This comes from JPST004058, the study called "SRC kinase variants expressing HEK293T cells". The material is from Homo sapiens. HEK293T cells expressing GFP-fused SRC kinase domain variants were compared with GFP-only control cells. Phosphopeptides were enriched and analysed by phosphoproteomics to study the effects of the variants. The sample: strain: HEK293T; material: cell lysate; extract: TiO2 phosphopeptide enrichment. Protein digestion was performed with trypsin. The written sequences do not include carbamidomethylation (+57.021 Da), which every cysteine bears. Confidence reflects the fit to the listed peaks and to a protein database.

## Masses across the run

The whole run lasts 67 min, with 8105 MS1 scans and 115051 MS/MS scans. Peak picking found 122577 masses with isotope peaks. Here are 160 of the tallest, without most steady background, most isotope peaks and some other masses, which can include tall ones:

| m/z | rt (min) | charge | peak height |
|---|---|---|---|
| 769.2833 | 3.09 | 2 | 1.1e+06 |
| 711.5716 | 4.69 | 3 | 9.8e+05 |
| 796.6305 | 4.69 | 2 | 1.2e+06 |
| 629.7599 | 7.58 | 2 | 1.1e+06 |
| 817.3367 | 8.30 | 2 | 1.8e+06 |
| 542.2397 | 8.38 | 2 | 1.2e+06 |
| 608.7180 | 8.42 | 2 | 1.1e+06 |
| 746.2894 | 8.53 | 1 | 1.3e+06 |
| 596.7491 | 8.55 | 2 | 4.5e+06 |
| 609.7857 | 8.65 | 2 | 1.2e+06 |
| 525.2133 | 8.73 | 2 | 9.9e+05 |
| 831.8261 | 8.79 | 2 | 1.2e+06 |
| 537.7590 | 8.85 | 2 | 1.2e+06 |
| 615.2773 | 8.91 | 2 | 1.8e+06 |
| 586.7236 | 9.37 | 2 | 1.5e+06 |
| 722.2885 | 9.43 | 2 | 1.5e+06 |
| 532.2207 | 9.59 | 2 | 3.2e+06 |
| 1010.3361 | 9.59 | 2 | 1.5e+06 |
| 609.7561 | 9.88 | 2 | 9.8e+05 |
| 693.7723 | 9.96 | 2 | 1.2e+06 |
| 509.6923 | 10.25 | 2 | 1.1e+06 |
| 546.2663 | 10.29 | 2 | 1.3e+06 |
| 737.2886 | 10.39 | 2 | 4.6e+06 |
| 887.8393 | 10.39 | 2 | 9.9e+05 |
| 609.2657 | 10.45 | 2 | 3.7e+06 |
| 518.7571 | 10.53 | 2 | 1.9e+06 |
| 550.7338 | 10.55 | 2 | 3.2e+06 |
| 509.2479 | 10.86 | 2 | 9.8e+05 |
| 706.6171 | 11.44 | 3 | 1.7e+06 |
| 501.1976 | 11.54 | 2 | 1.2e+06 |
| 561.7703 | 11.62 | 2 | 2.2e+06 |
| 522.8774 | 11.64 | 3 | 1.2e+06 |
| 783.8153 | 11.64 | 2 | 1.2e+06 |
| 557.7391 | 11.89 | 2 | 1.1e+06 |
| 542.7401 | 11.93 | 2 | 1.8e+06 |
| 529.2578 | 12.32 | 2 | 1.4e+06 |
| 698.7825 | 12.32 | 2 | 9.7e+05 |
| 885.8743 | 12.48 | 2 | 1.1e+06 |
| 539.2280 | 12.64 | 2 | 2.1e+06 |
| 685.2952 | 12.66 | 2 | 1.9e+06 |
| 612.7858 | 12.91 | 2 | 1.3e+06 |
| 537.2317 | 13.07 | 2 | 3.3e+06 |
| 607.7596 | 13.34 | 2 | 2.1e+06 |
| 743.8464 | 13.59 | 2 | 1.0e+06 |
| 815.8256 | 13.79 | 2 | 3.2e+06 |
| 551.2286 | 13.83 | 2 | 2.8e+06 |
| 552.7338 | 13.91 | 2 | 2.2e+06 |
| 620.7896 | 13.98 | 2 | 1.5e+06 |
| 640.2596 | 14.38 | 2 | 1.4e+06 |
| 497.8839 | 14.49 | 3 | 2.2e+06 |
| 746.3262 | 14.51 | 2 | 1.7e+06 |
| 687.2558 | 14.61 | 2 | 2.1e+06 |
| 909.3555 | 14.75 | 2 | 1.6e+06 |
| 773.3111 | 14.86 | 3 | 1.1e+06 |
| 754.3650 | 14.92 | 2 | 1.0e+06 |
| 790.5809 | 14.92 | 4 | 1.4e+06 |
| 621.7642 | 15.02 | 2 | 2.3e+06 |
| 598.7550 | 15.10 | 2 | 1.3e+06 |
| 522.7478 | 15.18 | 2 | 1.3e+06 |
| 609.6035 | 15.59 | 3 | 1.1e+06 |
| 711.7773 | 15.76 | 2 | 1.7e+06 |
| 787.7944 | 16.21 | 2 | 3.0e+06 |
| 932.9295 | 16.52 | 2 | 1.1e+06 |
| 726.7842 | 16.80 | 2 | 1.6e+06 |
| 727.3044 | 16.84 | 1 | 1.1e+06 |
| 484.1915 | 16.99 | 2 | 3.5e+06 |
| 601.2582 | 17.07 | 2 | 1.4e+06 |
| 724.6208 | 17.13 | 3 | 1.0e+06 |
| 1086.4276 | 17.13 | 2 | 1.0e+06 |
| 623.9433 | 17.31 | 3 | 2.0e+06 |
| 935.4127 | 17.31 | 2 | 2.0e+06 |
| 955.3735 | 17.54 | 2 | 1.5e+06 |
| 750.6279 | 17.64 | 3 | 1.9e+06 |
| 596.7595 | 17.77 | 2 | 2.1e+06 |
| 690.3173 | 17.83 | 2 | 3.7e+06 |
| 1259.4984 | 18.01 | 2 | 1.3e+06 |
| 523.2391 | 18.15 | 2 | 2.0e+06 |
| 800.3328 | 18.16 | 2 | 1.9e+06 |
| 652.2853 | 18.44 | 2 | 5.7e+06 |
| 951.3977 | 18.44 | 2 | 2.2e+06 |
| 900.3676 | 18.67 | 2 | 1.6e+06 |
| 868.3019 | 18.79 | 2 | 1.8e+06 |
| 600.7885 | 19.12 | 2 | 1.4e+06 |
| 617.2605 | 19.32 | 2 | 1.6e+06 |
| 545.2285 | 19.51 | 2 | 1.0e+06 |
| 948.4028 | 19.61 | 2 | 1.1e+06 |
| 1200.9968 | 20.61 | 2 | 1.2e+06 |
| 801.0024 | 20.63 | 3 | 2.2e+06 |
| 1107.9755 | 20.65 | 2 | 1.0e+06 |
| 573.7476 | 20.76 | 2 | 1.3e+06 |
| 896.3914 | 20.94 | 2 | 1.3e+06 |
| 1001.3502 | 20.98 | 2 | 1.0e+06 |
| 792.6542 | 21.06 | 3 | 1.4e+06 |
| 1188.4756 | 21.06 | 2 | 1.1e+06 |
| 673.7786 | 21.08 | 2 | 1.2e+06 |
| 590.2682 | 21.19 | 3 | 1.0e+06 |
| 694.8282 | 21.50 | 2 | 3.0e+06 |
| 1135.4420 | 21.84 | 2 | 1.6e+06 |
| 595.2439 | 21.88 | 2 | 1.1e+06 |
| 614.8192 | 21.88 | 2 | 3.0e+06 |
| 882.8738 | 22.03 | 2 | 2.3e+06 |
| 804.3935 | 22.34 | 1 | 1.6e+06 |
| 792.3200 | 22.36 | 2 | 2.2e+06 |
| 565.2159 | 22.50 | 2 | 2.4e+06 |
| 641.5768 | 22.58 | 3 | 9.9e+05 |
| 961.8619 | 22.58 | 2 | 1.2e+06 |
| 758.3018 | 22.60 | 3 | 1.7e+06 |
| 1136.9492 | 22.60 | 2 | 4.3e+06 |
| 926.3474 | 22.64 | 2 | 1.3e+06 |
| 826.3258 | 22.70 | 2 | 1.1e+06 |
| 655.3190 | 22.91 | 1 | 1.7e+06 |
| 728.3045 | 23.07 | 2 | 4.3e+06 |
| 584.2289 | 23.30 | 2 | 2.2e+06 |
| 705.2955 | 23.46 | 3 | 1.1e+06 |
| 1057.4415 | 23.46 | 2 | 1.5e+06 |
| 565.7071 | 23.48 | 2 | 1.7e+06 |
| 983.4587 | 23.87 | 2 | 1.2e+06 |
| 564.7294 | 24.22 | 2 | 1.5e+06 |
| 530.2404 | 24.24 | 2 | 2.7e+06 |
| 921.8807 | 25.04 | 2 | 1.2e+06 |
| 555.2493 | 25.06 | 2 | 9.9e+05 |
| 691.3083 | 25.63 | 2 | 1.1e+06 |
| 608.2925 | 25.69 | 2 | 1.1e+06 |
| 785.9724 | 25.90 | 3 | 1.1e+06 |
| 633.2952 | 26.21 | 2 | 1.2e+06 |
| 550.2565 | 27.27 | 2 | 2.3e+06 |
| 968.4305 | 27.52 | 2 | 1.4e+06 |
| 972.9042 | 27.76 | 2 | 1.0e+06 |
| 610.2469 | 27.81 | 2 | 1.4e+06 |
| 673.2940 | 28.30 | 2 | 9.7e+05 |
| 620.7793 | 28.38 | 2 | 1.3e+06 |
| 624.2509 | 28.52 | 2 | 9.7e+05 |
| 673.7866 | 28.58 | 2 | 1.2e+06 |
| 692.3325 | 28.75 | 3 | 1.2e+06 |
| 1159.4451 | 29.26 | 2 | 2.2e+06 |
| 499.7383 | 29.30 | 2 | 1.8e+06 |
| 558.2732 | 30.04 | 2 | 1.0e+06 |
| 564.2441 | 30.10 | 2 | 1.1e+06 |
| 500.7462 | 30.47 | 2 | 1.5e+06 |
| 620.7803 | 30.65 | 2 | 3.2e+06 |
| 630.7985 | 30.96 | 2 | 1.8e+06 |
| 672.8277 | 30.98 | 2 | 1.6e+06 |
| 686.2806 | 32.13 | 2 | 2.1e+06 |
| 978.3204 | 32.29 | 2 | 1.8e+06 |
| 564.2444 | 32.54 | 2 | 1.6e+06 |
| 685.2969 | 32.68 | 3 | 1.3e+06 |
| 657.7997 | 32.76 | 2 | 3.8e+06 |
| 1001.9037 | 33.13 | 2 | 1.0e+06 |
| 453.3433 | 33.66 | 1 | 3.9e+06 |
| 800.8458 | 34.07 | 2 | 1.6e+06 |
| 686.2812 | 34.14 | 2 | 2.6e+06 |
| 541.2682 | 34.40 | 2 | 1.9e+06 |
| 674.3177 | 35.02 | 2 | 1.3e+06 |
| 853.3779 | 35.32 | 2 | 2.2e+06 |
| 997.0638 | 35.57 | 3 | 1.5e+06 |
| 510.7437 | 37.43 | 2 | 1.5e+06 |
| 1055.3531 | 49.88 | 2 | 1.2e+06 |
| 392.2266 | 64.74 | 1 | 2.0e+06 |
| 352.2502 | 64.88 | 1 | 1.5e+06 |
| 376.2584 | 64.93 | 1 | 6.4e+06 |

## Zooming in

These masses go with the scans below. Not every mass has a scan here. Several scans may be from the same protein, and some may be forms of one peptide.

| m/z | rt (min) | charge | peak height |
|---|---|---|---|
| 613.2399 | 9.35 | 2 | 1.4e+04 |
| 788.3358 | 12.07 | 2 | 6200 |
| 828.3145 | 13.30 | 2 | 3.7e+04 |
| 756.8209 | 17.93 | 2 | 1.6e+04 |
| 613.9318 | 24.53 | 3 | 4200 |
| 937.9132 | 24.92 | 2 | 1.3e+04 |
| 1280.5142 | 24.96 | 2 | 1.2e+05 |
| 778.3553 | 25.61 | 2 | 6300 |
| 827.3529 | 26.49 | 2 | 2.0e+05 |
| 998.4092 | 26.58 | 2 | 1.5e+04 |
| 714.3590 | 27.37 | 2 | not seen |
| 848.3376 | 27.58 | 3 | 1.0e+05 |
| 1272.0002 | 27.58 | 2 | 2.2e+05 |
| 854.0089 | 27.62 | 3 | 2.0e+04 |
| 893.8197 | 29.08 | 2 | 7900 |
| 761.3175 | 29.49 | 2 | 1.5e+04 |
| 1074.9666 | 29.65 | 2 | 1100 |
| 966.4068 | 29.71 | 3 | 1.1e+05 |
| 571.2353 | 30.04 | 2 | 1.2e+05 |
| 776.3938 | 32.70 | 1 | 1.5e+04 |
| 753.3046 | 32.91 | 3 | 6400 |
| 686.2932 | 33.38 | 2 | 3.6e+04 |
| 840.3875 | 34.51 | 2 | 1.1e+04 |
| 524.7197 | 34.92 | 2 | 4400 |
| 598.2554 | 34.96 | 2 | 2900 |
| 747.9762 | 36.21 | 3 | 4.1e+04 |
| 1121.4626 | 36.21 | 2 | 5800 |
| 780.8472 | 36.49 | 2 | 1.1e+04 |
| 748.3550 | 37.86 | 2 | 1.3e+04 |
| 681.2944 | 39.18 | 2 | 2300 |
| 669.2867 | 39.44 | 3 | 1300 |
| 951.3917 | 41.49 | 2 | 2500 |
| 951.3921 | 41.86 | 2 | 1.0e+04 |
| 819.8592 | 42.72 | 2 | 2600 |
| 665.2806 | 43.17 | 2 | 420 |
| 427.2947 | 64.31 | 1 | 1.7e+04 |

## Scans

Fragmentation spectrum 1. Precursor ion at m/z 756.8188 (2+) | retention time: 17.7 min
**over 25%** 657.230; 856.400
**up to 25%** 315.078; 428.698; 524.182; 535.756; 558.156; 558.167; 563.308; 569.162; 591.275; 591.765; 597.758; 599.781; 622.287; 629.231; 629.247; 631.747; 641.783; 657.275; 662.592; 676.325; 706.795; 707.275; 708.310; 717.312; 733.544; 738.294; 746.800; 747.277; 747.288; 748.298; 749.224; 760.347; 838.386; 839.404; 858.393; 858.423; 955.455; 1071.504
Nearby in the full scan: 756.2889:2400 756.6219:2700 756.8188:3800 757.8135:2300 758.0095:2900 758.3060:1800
Assignments: {"315.08": "b2", "428.70": "y7^2", "558.16": "b4", "591.28": "y10-NH3^2", "599.78": "y10^2", "622.29": "y5", "629.23": "a5", "657.23": "b5", "748.30": "prec-NH3^2", "838.39": "y7-H2O", "856.40": "y7", "955.46": "y8"}
Peptide: Y[+79.9663]AENVPHNMTEK (very likely, 90%)
From: General transcription factor IIH subunit 1 (GTF2H1, P32780)

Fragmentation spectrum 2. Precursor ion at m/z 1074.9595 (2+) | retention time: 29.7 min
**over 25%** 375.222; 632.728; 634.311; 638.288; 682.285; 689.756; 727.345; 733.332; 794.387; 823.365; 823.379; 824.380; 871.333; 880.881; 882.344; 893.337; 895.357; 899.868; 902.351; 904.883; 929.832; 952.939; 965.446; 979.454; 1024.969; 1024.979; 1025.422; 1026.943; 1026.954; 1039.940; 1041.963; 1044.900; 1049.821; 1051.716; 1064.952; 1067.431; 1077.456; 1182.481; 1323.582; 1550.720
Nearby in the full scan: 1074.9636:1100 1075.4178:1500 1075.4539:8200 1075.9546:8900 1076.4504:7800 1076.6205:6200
Assignments: {"638.29": "y6", "727.35": "b7-H3PO4", "823.38": "y8", "824.38": "y8 13C", "965.45": "y10", "1024.97": "prec-H3PO4^2", "1041.96": "prec-CH4SO^2", "1064.95": "prec-H2O^2", "1182.48": "b10"}
Peptide: AM[+15.9949]TLS[+79.9663]PQEEVAAGQMASSSR picked at isotope +2 (toss-up, 40%)
From: Transforming acidic coiled-coil-containing protein 3 (TACC3, Q9Y6A5), if the peptide is right

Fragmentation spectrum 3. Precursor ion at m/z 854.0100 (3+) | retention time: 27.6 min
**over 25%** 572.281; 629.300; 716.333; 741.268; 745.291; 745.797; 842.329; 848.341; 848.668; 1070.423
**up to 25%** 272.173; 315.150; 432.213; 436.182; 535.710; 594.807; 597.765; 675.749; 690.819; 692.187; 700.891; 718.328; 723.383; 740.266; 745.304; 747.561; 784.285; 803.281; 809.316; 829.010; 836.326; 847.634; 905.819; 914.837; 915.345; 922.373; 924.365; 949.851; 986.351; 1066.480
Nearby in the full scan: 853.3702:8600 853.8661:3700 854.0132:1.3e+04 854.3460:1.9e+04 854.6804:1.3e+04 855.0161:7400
Assignments: {"315.15": "y6^2", "572.28": "y5", "629.30": "y6", "716.33": "y7", "848.34": "prec-NH3^3", "848.67": "prec-NH3^3 13C", "922.37": "b9-NH3", "986.35": "b19-NH3^2"}
Peptide: QDHPSSMGVYGQES[+79.9663]GGFSGPGENR (long shot, 30%); alternatively QDHPSSMGVY[+79.9663]GQESGGFSGPGENR (long shot, 25%)
From: RNA-binding protein EWS (EWSR1, Q01844), if the peptide is right

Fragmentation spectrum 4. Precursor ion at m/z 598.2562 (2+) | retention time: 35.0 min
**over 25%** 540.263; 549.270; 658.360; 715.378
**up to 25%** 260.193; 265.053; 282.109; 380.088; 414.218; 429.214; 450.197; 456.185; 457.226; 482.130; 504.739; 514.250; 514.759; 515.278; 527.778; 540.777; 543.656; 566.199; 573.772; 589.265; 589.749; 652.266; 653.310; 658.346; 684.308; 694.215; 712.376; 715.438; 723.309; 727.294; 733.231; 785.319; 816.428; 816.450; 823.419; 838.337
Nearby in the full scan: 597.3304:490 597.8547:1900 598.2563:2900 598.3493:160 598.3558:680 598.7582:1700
Assignments: {"260.19": "y2", "282.11": "b3-H3PO4", "380.09": "b3", "457.23": "y8-H2O^2", "514.76": "y9^2", "549.27": "prec-H3PO4^2", "589.75": "prec-NH3^2", "652.27": "b7-H3PO4", "658.36": "y5", "715.38": "y6", "816.43": "y7", "838.34": "b8-H3PO4"}
Peptide: S[+79.9663]PDTGPDWLK (near certain, 99%)
From: Histone-lysine N-methyltransferase 2D (KMT2D, O14686)

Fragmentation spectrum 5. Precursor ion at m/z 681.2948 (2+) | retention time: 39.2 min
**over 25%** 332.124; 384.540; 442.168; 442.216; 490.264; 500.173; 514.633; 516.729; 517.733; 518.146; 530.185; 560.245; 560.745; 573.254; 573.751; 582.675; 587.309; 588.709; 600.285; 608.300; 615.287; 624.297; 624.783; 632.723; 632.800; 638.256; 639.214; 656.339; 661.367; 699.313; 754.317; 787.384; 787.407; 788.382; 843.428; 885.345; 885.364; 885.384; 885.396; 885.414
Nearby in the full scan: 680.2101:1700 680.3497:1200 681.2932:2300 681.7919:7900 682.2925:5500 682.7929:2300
Assignments: {"490.26": "y4", "573.25": "y9^2", "573.75": "y9^2 13C", "587.31": "y5", "656.34": "y6-H3PO4", "754.32": "y6", "787.38": "y7-H3PO4", "885.35": "y7"}
Peptide: ESFLMS[+79.9663]PESVR (near certain, 99%)
From: Pericentrin (PCNT, O95613)

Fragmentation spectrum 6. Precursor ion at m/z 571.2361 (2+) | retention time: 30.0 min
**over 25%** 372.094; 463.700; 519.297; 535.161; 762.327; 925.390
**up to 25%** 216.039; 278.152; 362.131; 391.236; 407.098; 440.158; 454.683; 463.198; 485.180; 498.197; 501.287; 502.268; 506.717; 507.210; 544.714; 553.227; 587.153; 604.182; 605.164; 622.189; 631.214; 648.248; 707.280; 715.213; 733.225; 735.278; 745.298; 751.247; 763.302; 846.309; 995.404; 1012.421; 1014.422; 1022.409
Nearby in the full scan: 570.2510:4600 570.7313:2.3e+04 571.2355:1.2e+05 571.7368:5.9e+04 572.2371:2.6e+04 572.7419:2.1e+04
Assignments: {"278.15": "y2", "362.13": "b3-H2O", "372.09": "int(Y[+79.9663]Q)", "391.24": "y3", "407.10": "int(YY[+79.9663])", "454.68": "y6-NH3^2", "463.20": "y6^2", "485.18": "int(Y[+79.9663]QL)", "498.20": "y7-NH3^2", "501.29": "y4-H2O", "502.27": "y4-NH3", "506.72": "y7^2", "519.30": "y4", "535.16": "int(YY[+79.9663]Q)", "605.16": "b4-H2O", "622.19": "int(SYY[+79.9663]Q)", "648.25": "int(YY[+79.9663]QL)", "733.23": "b5-H2O", "745.30": "y5-NH3", "762.33": "y5", "846.31": "b6-H2O", "925.39": "y6", "995.40": "y7-NH3", "1012.42": "y7"}
Peptide: ESYY[+79.9663]QLMK (near certain, 99%)
From: Spermidine synthase (SRM, P19623)

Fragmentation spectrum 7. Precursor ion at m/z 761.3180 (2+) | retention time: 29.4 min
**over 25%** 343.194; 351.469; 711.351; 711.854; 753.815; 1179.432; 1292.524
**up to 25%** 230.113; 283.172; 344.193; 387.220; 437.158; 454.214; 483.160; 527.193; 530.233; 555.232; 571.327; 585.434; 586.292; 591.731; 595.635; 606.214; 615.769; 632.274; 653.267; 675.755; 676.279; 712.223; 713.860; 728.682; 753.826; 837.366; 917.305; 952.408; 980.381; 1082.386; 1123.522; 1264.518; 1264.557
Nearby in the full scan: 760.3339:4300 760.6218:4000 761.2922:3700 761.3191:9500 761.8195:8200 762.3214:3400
Assignments: {"230.11": "y2", "343.19": "y3", "917.31": "b7", "1179.43": "b9", "1264.52": "a10", "1292.52": "b10"}
Peptide: REDESY[+79.9663]GYVLPN (long shot, 25%)
From: Exosome complex component 10 (EXOSC10, Q01780), if the peptide is right

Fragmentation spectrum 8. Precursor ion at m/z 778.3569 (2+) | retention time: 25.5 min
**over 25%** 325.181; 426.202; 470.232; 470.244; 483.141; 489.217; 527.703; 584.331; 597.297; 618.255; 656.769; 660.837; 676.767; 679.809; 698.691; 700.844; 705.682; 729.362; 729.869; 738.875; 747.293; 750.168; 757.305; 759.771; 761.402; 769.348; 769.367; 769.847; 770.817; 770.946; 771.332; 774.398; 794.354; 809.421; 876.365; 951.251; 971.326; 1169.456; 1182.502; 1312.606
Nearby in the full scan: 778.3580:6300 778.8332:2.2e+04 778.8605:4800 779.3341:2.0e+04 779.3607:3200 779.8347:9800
Assignments: {"470.23": "b4", "489.22": "y3", "618.26": "y4", "729.36": "prec-H3PO4^2", "729.87": "prec-H3PO4^2 13C", "747.29": "y5", "769.35": "prec-H2O^2", "769.85": "prec-NH3^2", "809.42": "b7"}
Peptide: RTPDLPEEEY[+79.9663]VK (very likely, 90%)
From: Telomeric repeat-binding factor 2-interacting protein 1 (TERF2IP, Q9NYB0)

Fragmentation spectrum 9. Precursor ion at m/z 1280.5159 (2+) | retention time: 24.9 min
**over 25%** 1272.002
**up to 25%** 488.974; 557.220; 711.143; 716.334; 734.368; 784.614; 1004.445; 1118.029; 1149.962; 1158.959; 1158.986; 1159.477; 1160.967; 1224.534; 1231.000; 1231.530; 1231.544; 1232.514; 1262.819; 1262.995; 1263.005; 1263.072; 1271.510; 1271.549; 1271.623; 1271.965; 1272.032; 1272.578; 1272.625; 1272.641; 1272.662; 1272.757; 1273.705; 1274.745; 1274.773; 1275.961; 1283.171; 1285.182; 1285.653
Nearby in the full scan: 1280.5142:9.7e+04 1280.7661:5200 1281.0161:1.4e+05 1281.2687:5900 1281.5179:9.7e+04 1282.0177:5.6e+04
Assignments: {"716.33": "y7", "1149.96": "y22-H2O^2", "1158.96": "y22^2", "1159.48": "b11", "1231.53": "prec-H3PO4^2", "1271.51": "prec-H2O^2", "1272.00": "prec-NH3^2"}
Peptide: QDHPSSMGVYGQES[+79.9663]GGFSGPGENR (long shot, 35%); alternatively QDHPSSMGVY[+79.9663]GQESGGFSGPGENR (long shot, 10%)
From: RNA-binding protein EWS (EWSR1, Q01844), if the peptide is right

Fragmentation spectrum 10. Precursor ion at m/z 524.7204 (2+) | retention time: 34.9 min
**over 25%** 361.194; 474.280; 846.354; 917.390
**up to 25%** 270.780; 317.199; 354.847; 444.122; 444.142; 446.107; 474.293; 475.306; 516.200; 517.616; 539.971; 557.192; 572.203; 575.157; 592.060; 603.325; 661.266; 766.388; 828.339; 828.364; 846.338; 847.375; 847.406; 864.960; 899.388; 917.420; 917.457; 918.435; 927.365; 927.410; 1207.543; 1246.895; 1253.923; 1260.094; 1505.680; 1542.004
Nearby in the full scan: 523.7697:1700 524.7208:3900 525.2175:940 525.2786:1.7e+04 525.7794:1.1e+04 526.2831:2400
Assignments: {"361.19": "y2", "474.28": "y3", "575.16": "b4", "603.33": "y4", "828.34": "y5-H2O", "846.35": "y5", "899.39": "y6-H2O", "917.39": "y6"}
Peptide: MAY[+79.9663]ELWR (near certain, 99%)
From: Vacuolar protein sorting-associated protein 33B (VPS33B, Q9H267)

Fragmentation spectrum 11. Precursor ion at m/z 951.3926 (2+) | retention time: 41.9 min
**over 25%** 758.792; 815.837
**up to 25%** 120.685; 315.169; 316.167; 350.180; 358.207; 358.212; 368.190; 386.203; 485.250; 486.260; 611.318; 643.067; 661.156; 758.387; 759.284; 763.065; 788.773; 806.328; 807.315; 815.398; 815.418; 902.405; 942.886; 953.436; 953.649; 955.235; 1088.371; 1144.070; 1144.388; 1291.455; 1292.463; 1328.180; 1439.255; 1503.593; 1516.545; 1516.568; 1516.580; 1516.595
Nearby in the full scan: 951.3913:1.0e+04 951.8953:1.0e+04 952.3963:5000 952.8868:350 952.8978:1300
Assignments: {"358.21": "a5", "368.19": "b5-H2O", "386.20": "b5", "485.25": "y3", "611.32": "b7", "758.39": "b8", "758.79": "y11^2", "806.33": "y12-H2O^2", "815.40": "b9", "902.41": "prec-H3PO4^2", "942.89": "prec-NH3^2", "1144.39": "y8", "1291.46": "y9", "1292.46": "y9 13C", "1516.58": "y11"}
Peptide: ASGGLPQFGDEY[+79.9663]DFYR (very likely, 85%)
From: Exosome complex component 10 (EXOSC10, Q01780)

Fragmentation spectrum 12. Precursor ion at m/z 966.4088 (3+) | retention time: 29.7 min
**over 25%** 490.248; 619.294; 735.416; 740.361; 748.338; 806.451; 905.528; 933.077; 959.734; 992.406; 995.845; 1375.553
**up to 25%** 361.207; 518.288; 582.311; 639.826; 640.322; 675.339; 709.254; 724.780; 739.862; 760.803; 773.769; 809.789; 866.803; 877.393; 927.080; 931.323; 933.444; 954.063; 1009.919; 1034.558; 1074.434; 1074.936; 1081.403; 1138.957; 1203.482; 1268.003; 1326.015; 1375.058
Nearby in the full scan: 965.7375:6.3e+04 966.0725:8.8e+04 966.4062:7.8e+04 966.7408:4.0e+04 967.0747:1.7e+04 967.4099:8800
Assignments: no assignments
Peptide: FSPPEPGDTPTDEPDALY[+79.9663]VACQGQPK picked at isotope +1 (long shot, 30%)
From: Histone-lysine N-methyltransferase 2D (KMT2D, O14686), if the peptide is right

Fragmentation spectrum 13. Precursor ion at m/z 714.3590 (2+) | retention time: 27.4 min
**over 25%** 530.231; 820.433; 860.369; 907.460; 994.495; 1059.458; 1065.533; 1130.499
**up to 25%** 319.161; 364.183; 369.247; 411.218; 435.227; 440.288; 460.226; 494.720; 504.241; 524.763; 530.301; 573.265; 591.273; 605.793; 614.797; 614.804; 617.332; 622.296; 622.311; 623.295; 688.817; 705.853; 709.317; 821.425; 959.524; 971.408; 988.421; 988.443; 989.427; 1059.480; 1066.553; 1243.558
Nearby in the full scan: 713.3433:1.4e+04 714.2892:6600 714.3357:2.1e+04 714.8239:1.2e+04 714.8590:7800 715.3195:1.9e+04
Assignments: {"369.25": "b4", "440.29": "b5", "494.72": "y8^2", "530.23": "y9^2", "530.30": "y5", "617.33": "y6", "622.30": "y11^2", "705.85": "prec-NH3^2", "860.37": "y7", "971.41": "y8-NH3", "988.42": "y8", "1059.46": "y9", "1130.50": "y10"}
Peptide: ALIAAQY[+79.9663]SGAQVR (near certain, 99%)
From: Elongation factor 1-gamma (EEF1G, P26641)

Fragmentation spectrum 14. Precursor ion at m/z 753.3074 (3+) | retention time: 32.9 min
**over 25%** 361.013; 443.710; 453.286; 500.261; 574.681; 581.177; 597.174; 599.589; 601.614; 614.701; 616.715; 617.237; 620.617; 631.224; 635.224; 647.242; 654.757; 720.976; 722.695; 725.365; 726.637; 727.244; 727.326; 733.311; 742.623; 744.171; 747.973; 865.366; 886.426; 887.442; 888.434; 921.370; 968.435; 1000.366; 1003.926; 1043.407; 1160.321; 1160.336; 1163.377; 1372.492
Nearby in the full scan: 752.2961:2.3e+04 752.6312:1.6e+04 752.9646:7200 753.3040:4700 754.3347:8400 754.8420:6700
Assignments: {"500.26": "y8^2", "886.43": "y7", "1160.34": "b8", "1372.49": "b10"}
Peptide: REDESY[+79.9663]GY[+79.9663]VLPNHM[+15.9949]MLK (toss-up, 55%)
From: Exosome complex component 10 (EXOSC10, Q01780), if the peptide is right

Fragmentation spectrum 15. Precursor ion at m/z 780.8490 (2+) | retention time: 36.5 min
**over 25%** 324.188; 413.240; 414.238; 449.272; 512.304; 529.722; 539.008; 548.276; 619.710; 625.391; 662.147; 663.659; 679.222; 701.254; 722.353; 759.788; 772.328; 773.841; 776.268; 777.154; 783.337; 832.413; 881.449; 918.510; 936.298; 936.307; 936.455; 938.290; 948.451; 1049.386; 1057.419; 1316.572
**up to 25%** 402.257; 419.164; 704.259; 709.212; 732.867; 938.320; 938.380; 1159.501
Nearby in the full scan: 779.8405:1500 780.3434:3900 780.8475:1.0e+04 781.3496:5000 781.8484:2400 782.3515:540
Assignments: {"324.19": "b3-H2O", "413.24": "b4", "419.16": "y3-NH3", "512.30": "b5", "625.39": "b6", "679.22": "y4", "772.33": "prec-NH3^2", "776.27": "y5", "936.30": "y6", "1049.39": "y7"}
Peptide: ELVAVICPY[+79.9663]CEK (very likely, 90%)
From: AN1-type zinc finger protein 1 (ZFAND1, Q8TCF1)

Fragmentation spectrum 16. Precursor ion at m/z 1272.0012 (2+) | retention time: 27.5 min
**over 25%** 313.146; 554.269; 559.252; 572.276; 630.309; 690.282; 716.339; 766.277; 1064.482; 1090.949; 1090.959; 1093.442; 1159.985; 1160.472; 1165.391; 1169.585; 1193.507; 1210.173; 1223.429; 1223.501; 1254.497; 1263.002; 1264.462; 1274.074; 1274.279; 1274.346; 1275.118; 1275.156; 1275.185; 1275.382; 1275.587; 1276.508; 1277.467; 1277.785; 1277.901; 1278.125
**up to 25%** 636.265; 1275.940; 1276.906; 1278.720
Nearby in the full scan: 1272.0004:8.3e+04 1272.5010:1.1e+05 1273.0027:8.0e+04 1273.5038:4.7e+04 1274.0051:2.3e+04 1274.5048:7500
Assignments: {"554.27": "y5-H2O", "559.25": "int(PSSMGV)", "572.28": "y5", "716.34": "y7", "766.28": "b7", "1064.48": "y11", "1165.39": "b10", "1193.51": "y12", "1263.00": "prec-H2O^2"}
Peptide: [-17.0265]-QDHPSSMGVY[+79.9663]GQESGGFSGPGENR (very likely, 85%)
From: RNA-binding protein EWS (EWSR1, Q01844)

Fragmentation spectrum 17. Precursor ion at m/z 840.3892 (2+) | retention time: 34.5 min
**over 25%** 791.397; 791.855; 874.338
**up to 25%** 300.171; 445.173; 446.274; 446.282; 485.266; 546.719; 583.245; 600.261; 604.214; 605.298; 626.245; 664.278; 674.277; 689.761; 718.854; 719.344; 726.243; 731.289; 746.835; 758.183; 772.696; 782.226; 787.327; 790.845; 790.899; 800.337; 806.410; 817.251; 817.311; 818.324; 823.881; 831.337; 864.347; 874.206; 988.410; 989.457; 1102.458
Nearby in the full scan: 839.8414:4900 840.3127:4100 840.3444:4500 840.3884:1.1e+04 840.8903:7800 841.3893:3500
Assignments: {"446.27": "y3", "485.27": "b5", "746.84": "y13-NH3^2", "791.40": "prec-H3PO4^2", "864.35": "b8", "1102.46": "b11-NH3"}
Peptide: GLEGKS[+79.9663]PDTGPDWLK (toss-up, 60%)
From: Histone-lysine N-methyltransferase 2D (KMT2D, O14686), if the peptide is right

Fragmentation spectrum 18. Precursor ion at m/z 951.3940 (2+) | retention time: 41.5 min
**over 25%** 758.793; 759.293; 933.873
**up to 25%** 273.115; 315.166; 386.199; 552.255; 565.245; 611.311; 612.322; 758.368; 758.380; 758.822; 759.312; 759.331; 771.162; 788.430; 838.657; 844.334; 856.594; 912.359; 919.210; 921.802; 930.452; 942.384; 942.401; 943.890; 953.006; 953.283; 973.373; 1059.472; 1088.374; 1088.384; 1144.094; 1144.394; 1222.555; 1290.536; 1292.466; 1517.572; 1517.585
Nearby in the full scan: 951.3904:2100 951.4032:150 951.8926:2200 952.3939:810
The same precursor as scan 11 and at about the same time. Shared peaks include scan 11's b5, b7, b8, y8 and y11^2.
Assignments: {"273.12": "b4", "315.17": "int(SGGL)", "386.20": "b5", "611.31": "b7", "758.38": "b8", "758.79": "y11^2", "759.29": "y11^2 13C", "942.38": "prec-H2O^2", "1059.47": "b11", "1144.39": "y8"}
Peptide: ASGGLPQFGDEY[+79.9663]DFYR (toss-up, 60%); alternatively ASGGLPQFGDEYDFY[+79.9663]R (long shot, 30%)
From: Exosome complex component 10 (EXOSC10, Q01780)

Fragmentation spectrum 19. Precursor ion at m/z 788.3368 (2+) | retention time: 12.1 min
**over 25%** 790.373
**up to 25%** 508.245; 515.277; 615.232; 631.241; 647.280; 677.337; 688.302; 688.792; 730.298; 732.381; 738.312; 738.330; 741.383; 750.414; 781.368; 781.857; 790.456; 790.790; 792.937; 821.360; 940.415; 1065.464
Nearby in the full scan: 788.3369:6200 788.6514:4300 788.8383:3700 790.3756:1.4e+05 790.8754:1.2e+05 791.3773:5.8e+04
Assignments: {"508.25": "y4", "688.30": "y13^2", "821.36": "y7", "940.42": "y8-H2O"}
Peptide: AEASSGDHPTDTEMK (toss-up, 60%)
From: Peptidyl-prolyl cis-trans isomerase FKBP4 (FKBP4, Q02790), if the peptide is right

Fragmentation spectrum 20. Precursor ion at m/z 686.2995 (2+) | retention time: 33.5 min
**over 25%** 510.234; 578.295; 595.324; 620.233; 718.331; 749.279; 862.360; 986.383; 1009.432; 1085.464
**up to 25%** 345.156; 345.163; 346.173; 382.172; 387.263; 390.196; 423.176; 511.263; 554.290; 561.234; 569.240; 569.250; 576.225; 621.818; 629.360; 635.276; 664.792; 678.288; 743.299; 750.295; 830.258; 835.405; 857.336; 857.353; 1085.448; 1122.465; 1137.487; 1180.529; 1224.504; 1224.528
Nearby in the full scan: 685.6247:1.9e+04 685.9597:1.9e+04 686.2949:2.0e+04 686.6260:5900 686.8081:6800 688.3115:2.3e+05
Assignments: {"345.16": "b3-H2O", "423.18": "y6-NH3^2", "510.23": "b4", "569.25": "y8^2", "620.23": "y4", "749.28": "y5", "835.41": "b7-H2O", "862.36": "y6", "1009.43": "y7", "1137.49": "y8", "1224.53": "y9"}
Peptide: FSQFLETEY[+79.9663]K (near certain, 99%)
From: Glycogen phosphorylase, liver form (PYGL, P06737)

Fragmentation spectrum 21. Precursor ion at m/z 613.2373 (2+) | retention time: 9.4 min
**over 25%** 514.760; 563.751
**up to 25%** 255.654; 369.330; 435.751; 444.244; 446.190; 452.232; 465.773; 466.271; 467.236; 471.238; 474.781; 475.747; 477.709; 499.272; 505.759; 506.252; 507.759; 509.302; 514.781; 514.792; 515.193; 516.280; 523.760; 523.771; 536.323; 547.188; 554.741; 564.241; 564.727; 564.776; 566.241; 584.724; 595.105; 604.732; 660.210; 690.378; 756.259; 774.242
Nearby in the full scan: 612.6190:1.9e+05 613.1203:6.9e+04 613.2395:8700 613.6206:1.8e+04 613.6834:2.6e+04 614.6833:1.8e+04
Assignments: no assignments
Peptide: no peptide assigned

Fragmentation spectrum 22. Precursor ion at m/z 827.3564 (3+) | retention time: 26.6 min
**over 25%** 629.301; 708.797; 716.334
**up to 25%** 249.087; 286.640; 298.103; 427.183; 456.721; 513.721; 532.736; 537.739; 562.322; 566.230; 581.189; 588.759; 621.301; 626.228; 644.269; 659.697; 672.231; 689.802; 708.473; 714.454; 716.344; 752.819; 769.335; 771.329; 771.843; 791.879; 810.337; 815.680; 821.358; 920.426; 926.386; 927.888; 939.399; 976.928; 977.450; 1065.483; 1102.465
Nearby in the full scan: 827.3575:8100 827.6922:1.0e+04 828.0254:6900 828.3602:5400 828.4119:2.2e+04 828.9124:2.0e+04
Assignments: {"286.64": "y5^2", "532.74": "y11^2", "629.30": "y6", "644.27": "b12^2", "689.80": "y14^2", "708.80": "b13^2", "716.33": "y7", "771.33": "y15^2", "821.36": "prec-H2O^3", "920.43": "y9", "926.39": "b18^2", "939.40": "b9", "977.45": "y10", "1102.47": "b10"}
Peptide: QDHPSSMGVYGQESGGFSGPGENR (very likely, 90%)
From: RNA-binding protein EWS (EWSR1, Q01844)

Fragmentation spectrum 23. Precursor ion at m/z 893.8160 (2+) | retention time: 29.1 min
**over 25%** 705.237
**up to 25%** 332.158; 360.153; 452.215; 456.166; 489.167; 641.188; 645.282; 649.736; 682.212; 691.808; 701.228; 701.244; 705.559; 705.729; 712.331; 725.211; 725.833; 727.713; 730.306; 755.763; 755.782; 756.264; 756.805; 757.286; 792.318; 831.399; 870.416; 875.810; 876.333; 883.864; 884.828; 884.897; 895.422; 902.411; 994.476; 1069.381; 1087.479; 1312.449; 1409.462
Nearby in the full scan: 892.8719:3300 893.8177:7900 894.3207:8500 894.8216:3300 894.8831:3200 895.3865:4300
Assignments: {"360.15": "b3-H2O", "705.24": "y10^2", "755.76": "y11^2", "756.26": "y11^2 13C", "884.83": "prec-H2O^2", "1069.38": "y8", "1409.46": "y10"}
Peptide: EFTPY[+79.9663]DY[+79.9663]SQSDFK (toss-up, 60%); alternatively EFTPY[+79.9663]DYSQS[+79.9663]DFK (long shot, 15%); alternatively EFTPY[+79.9663]DYS[+79.9663]QSDFK (long shot, 10%)
From: Exosome complex component 10 (EXOSC10, Q01780)

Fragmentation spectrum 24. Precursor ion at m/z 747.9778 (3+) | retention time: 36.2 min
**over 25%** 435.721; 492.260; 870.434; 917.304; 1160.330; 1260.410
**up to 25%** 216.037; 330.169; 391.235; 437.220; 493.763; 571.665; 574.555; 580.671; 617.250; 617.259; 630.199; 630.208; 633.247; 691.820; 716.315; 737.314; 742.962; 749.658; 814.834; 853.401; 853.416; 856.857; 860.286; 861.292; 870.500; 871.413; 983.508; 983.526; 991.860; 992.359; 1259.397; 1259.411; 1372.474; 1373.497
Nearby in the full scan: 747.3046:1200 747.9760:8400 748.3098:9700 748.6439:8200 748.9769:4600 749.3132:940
Assignments: {"330.17": "y5^2", "391.24": "y3", "435.72": "y7^2", "492.26": "y8^2", "571.67": "b8-H2O^2", "580.67": "b8^2", "617.25": "b5", "630.21": "b9^2", "691.82": "y11^2", "853.40": "y7-NH3", "856.86": "y13^2", "860.29": "b6", "870.43": "y7", "917.30": "b7", "983.51": "y8", "991.86": "b15^2", "992.36": "b15^2 13C", "1160.33": "b8", "1259.40": "b9", "1372.47": "b10"}
Peptide: REDESY[+79.9663]GY[+79.9663]VLPNHMMLK (near certain, 99%)
From: Exosome complex component 10 (EXOSC10, Q01780)

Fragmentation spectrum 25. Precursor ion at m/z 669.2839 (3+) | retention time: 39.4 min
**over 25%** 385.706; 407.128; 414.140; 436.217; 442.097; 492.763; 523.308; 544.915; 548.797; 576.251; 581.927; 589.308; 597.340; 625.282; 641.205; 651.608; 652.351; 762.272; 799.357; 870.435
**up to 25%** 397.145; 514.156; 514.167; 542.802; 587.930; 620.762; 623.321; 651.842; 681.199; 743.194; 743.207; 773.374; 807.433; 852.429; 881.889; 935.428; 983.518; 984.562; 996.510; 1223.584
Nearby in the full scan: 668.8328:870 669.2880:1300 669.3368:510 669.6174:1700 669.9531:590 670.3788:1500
Assignments: {"544.92": "y13^3", "587.93": "y14^3", "623.32": "y10^2", "651.84": "y11^2", "743.19": "b6-H2O", "773.37": "y6", "870.44": "y7", "983.52": "y8"}
Peptide: EDESY[+79.9663]GYVLPNHMMLK (toss-up, 50%); alternatively EDES[+79.9663]YGYVLPNHMMLK (toss-up, 40%)
From: Exosome complex component 10 (EXOSC10, Q01780)

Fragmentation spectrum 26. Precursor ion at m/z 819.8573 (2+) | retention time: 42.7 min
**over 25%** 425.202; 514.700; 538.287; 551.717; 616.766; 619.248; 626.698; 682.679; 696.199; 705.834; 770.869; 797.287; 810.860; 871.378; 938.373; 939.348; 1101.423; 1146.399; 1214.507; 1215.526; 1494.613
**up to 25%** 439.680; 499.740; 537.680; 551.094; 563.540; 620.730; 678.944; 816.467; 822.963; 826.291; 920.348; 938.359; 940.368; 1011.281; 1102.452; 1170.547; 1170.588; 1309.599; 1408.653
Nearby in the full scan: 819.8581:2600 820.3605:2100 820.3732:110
Assignments: {"425.20": "y3", "538.29": "y4", "770.87": "prec-H3PO4^2", "810.86": "prec-H2O^2", "920.35": "b7-H2O", "938.36": "b7", "1101.42": "b8", "1170.55": "y8", "1214.51": "b9", "1408.65": "y10"}
Peptide: DDTHY[+79.9663]LLYIYDK (very likely, 90%)
From: Exosome complex component 10 (EXOSC10, Q01780)

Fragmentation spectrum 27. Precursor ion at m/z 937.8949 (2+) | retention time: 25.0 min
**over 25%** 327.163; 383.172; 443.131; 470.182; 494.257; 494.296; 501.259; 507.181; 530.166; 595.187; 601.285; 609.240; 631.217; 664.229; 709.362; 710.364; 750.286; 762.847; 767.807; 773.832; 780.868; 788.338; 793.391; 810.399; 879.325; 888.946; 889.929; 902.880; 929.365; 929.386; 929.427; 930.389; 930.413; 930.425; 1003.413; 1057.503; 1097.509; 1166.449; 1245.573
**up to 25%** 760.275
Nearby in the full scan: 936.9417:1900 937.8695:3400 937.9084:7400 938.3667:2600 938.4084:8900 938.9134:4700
Assignments: {"443.13": "b3", "494.26": "y4", "530.17": "b4", "631.22": "b5", "709.36": "y6", "760.28": "b6-H2O", "780.87": "y14^2", "810.40": "y7", "879.33": "b7", "929.39": "prec-NH3^2", "1097.51": "y10", "1166.45": "b10"}
Peptide: AY[+79.9663]QSTFTGETNTPYSK (near certain, 99%)
From: Histone-lysine N-methyltransferase 2D (KMT2D, O14686)

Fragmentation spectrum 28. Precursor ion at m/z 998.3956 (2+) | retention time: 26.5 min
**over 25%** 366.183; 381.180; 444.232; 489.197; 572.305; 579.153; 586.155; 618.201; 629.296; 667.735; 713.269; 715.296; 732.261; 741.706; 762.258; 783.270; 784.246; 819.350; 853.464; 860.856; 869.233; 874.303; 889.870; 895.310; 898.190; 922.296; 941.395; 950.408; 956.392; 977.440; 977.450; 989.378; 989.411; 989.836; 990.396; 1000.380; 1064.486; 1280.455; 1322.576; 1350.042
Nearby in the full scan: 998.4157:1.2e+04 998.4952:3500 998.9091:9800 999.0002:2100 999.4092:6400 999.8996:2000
Compared with scan 22, the neutral mass is about 484.27 Da lighter. The peaks in common include that scan's y6 and y10. Shifted by that mass: that scan's b10 to 618.20 (b5 here).
Assignments: {"618.20": "b5", "629.30": "y6", "860.86": "y16^2", "977.44": "y10", "989.38": "prec-H2O^2", "1064.49": "y11", "1280.46": "b12"}
Peptide: SMGVY[+79.9663]GQESGGFSGPGENR (toss-up, 60%)
From: RNA-binding protein EWS (EWSR1, Q01844), if the peptide is right

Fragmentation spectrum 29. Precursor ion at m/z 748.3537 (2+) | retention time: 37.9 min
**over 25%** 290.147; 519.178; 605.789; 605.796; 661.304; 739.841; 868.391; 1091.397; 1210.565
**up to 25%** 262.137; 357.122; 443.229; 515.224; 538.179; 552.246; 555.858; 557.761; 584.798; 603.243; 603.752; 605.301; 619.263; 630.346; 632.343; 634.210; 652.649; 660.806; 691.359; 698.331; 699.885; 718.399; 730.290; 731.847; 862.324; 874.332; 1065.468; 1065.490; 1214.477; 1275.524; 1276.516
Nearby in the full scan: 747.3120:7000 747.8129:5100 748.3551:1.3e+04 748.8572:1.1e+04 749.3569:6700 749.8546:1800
Assignments: {"262.14": "y2", "515.22": "b5", "552.25": "b9-H2O^2", "605.30": "y9^2", "660.81": "y10-NH3^2", "739.84": "prec-NH3^2", "868.39": "y6"}
Peptide: TGQPMIHIY[+79.9663]LDK (very likely, 90%)
From: RNA-binding protein EWS (EWSR1, Q01844)

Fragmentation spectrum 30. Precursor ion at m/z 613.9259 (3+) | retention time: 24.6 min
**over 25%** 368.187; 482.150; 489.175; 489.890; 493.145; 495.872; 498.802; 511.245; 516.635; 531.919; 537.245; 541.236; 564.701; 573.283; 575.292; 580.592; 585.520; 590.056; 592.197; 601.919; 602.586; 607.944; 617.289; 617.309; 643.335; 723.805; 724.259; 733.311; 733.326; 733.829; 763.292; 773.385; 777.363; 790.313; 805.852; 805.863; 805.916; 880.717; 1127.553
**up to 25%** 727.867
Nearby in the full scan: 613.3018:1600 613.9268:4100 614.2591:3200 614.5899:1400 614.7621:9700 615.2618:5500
Assignments: {"368.19": "y6^2", "537.25": "y14^3", "727.87": "y13-H3PO4^2", "733.33": "y12^2", "733.83": "y12^2 13C", "763.29": "b13^2"}
Peptide: DDGSSM[+15.9949]SFYVRPS[+79.9663]PAK (toss-up, 45%); alternatively DDGSSM[+15.9949]SFY[+79.9663]VRPSPAK (long shot, 35%)
From: Telomeric repeat-binding factor 2-interacting protein 1 (TERF2IP, Q9NYB0)

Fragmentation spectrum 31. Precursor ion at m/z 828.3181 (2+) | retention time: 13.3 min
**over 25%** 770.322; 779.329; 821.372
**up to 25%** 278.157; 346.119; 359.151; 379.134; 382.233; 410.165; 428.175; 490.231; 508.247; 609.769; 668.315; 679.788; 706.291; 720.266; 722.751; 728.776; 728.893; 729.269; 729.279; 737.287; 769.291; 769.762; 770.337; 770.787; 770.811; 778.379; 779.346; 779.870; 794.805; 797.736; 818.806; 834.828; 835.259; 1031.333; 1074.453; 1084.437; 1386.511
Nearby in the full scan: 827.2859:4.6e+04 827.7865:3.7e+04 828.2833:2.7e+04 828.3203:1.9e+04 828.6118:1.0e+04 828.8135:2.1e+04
Assignments: {"278.16": "y2", "359.15": "b4", "428.18": "b5-H3PO4", "490.23": "y4-H2O", "508.25": "y4", "737.29": "b8-H3PO4", "779.33": "prec-H3PO4^2", "821.37": "y7", "835.26": "b8"}
Peptide: AEASS[+79.9663]GDHPTDTEMK (likely, 65%); alternatively AEAS[+79.9663]SGDHPTDTEMK (long shot, 25%)
From: Peptidyl-prolyl cis-trans isomerase FKBP4 (FKBP4, Q02790)

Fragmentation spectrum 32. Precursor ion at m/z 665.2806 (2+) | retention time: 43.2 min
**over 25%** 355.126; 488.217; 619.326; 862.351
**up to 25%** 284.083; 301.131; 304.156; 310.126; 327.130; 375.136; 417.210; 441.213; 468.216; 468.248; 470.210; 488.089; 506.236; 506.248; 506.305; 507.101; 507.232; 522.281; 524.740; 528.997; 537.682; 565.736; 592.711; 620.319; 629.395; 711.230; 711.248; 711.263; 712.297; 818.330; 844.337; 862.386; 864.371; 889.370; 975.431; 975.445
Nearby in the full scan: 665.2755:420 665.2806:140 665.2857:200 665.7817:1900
Assignments: {"284.08": "b3", "304.16": "y2", "327.13": "a4", "355.13": "b4", "468.22": "b5", "488.22": "y7^2", "506.24": "y4", "619.33": "y5", "711.23": "b6", "844.34": "y6-H2O", "862.35": "y6", "975.43": "y7"}
Peptide: [-17.0265]-QDGALY[+79.9663]LMAER (near certain, 99%)
From: General transcription factor IIH subunit 1 (GTF2H1, P32780)

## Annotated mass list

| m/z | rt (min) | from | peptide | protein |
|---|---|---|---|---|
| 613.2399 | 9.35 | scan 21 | unlabelled | - |
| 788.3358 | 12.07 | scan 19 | AEASSGDHPTDTEMK (uncertain) | FKBP4, if the peptide is right |
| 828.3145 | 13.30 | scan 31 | AEASS[+79.9663]GDHPTDTEMK (site uncertain) | FKBP4 |
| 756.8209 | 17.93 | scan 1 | Y[+79.9663]AENVPHNMTEK | GTF2H1 |
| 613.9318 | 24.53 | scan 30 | DDGSSM[+15.9949]SFYVRPS[+79.9663]PAK (site uncertain) | TERF2IP |
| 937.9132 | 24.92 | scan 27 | AY[+79.9663]QSTFTGETNTPYSK | KMT2D |
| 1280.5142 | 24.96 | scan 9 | QDHPSSMGVYGQES[+79.9663]GGFSGPGENR (only a guess) | EWSR1, if the peptide is right |
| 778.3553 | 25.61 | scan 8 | RTPDLPEEEY[+79.9663]VK | TERF2IP |
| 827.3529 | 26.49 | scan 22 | QDHPSSMGVYGQESGGFSGPGENR | EWSR1 |
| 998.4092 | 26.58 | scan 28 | SMGVY[+79.9663]GQESGGFSGPGENR (uncertain) | EWSR1, if the peptide is right |
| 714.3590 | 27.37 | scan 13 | ALIAAQY[+79.9663]SGAQVR | EEF1G |
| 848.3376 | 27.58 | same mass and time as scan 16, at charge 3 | [-17.0265]-QDHPSSMGVY[+79.9663]GQESGGFSGPGENR | EWSR1 |
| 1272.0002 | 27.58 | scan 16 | [-17.0265]-QDHPSSMGVY[+79.9663]GQESGGFSGPGENR | EWSR1 |
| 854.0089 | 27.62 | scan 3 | QDHPSSMGVYGQES[+79.9663]GGFSGPGENR (only a guess) | EWSR1, if the peptide is right |
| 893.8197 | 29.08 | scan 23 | EFTPY[+79.9663]DY[+79.9663]SQSDFK (site uncertain) | EXOSC10 |
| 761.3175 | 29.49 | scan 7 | REDESY[+79.9663]GYVLPN (only a guess) | EXOSC10, if the peptide is right |
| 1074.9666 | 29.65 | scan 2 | AM[+15.9949]TLS[+79.9663]PQEEVAAGQMASSSR picked at isotope +2 (only a guess) | TACC3, if the peptide is right |
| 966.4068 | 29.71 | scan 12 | FSPPEPGDTPTDEPDALY[+79.9663]VACQGQPK picked at isotope +1 (only a guess) | KMT2D, if the peptide is right |
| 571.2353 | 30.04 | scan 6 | ESYY[+79.9663]QLMK | SRM |
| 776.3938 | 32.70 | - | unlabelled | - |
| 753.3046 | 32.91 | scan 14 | REDESY[+79.9663]GY[+79.9663]VLPNHM[+15.9949]MLK (uncertain) | EXOSC10, if the peptide is right |
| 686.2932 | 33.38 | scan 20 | FSQFLETEY[+79.9663]K | PYGL |
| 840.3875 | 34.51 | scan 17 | GLEGKS[+79.9663]PDTGPDWLK (uncertain) | KMT2D, if the peptide is right |
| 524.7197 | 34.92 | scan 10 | MAY[+79.9663]ELWR | VPS33B |
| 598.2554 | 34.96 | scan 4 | S[+79.9663]PDTGPDWLK | KMT2D |
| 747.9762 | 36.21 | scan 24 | REDESY[+79.9663]GY[+79.9663]VLPNHMMLK | EXOSC10 |
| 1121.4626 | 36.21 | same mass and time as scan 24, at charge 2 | REDESY[+79.9663]GY[+79.9663]VLPNHMMLK | EXOSC10 |
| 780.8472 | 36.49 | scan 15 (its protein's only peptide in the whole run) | ELVAVICPY[+79.9663]CEK | ZFAND1 (rests on one peptide) |
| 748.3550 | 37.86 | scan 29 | TGQPMIHIY[+79.9663]LDK | EWSR1 |
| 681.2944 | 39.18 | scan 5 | ESFLMS[+79.9663]PESVR | PCNT |
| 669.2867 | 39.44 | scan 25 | EDESY[+79.9663]GYVLPNHMMLK (site uncertain) | EXOSC10 |
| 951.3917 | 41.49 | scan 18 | ASGGLPQFGDEY[+79.9663]DFYR (site uncertain) | EXOSC10 |
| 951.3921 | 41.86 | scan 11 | ASGGLPQFGDEY[+79.9663]DFYR | EXOSC10 |
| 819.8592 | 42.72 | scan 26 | DDTHY[+79.9663]LLYIYDK | EXOSC10 |
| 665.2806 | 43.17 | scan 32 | [-17.0265]-QDGALY[+79.9663]LMAER | GTF2H1 |
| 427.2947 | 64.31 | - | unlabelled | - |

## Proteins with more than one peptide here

- Scans 1 and 32: 2 peptides of General transcription factor IIH subunit 1 (GTF2H1, P32780). These scans cover residues 20-30 and 207-218 of its 548 residues.
- Scans 4 and 27: 2 peptides of Histone-lysine N-methyltransferase 2D (KMT2D, O14686). These scans cover residues 4849-4858 and 5363-5378 of its 5537 residues. Scans 12 and 17 may belong here too.
- Scans 8 and 30: 2 peptides of Telomeric repeat-binding factor 2-interacting protein 1 (TERF2IP, Q9NYB0). These scans cover residues 24-39 and 229-240 of its 399 residues.
- Scans 11, 18, 23, 24, 25 and 26: 5 peptides of Exosome complex component 10 (EXOSC10, Q01780). These scans cover residues 49-64, 439-450, 523-539 and 814-826 of its 885 residues. Scans 7 and 14 may belong here too.
- Scans 16, 22 and 29: 2 peptides of RNA-binding protein EWS (EWSR1, Q01844). These scans cover residues 269-292 and 393-404 of its 656 residues. Scans 3, 9 and 28 may belong here too.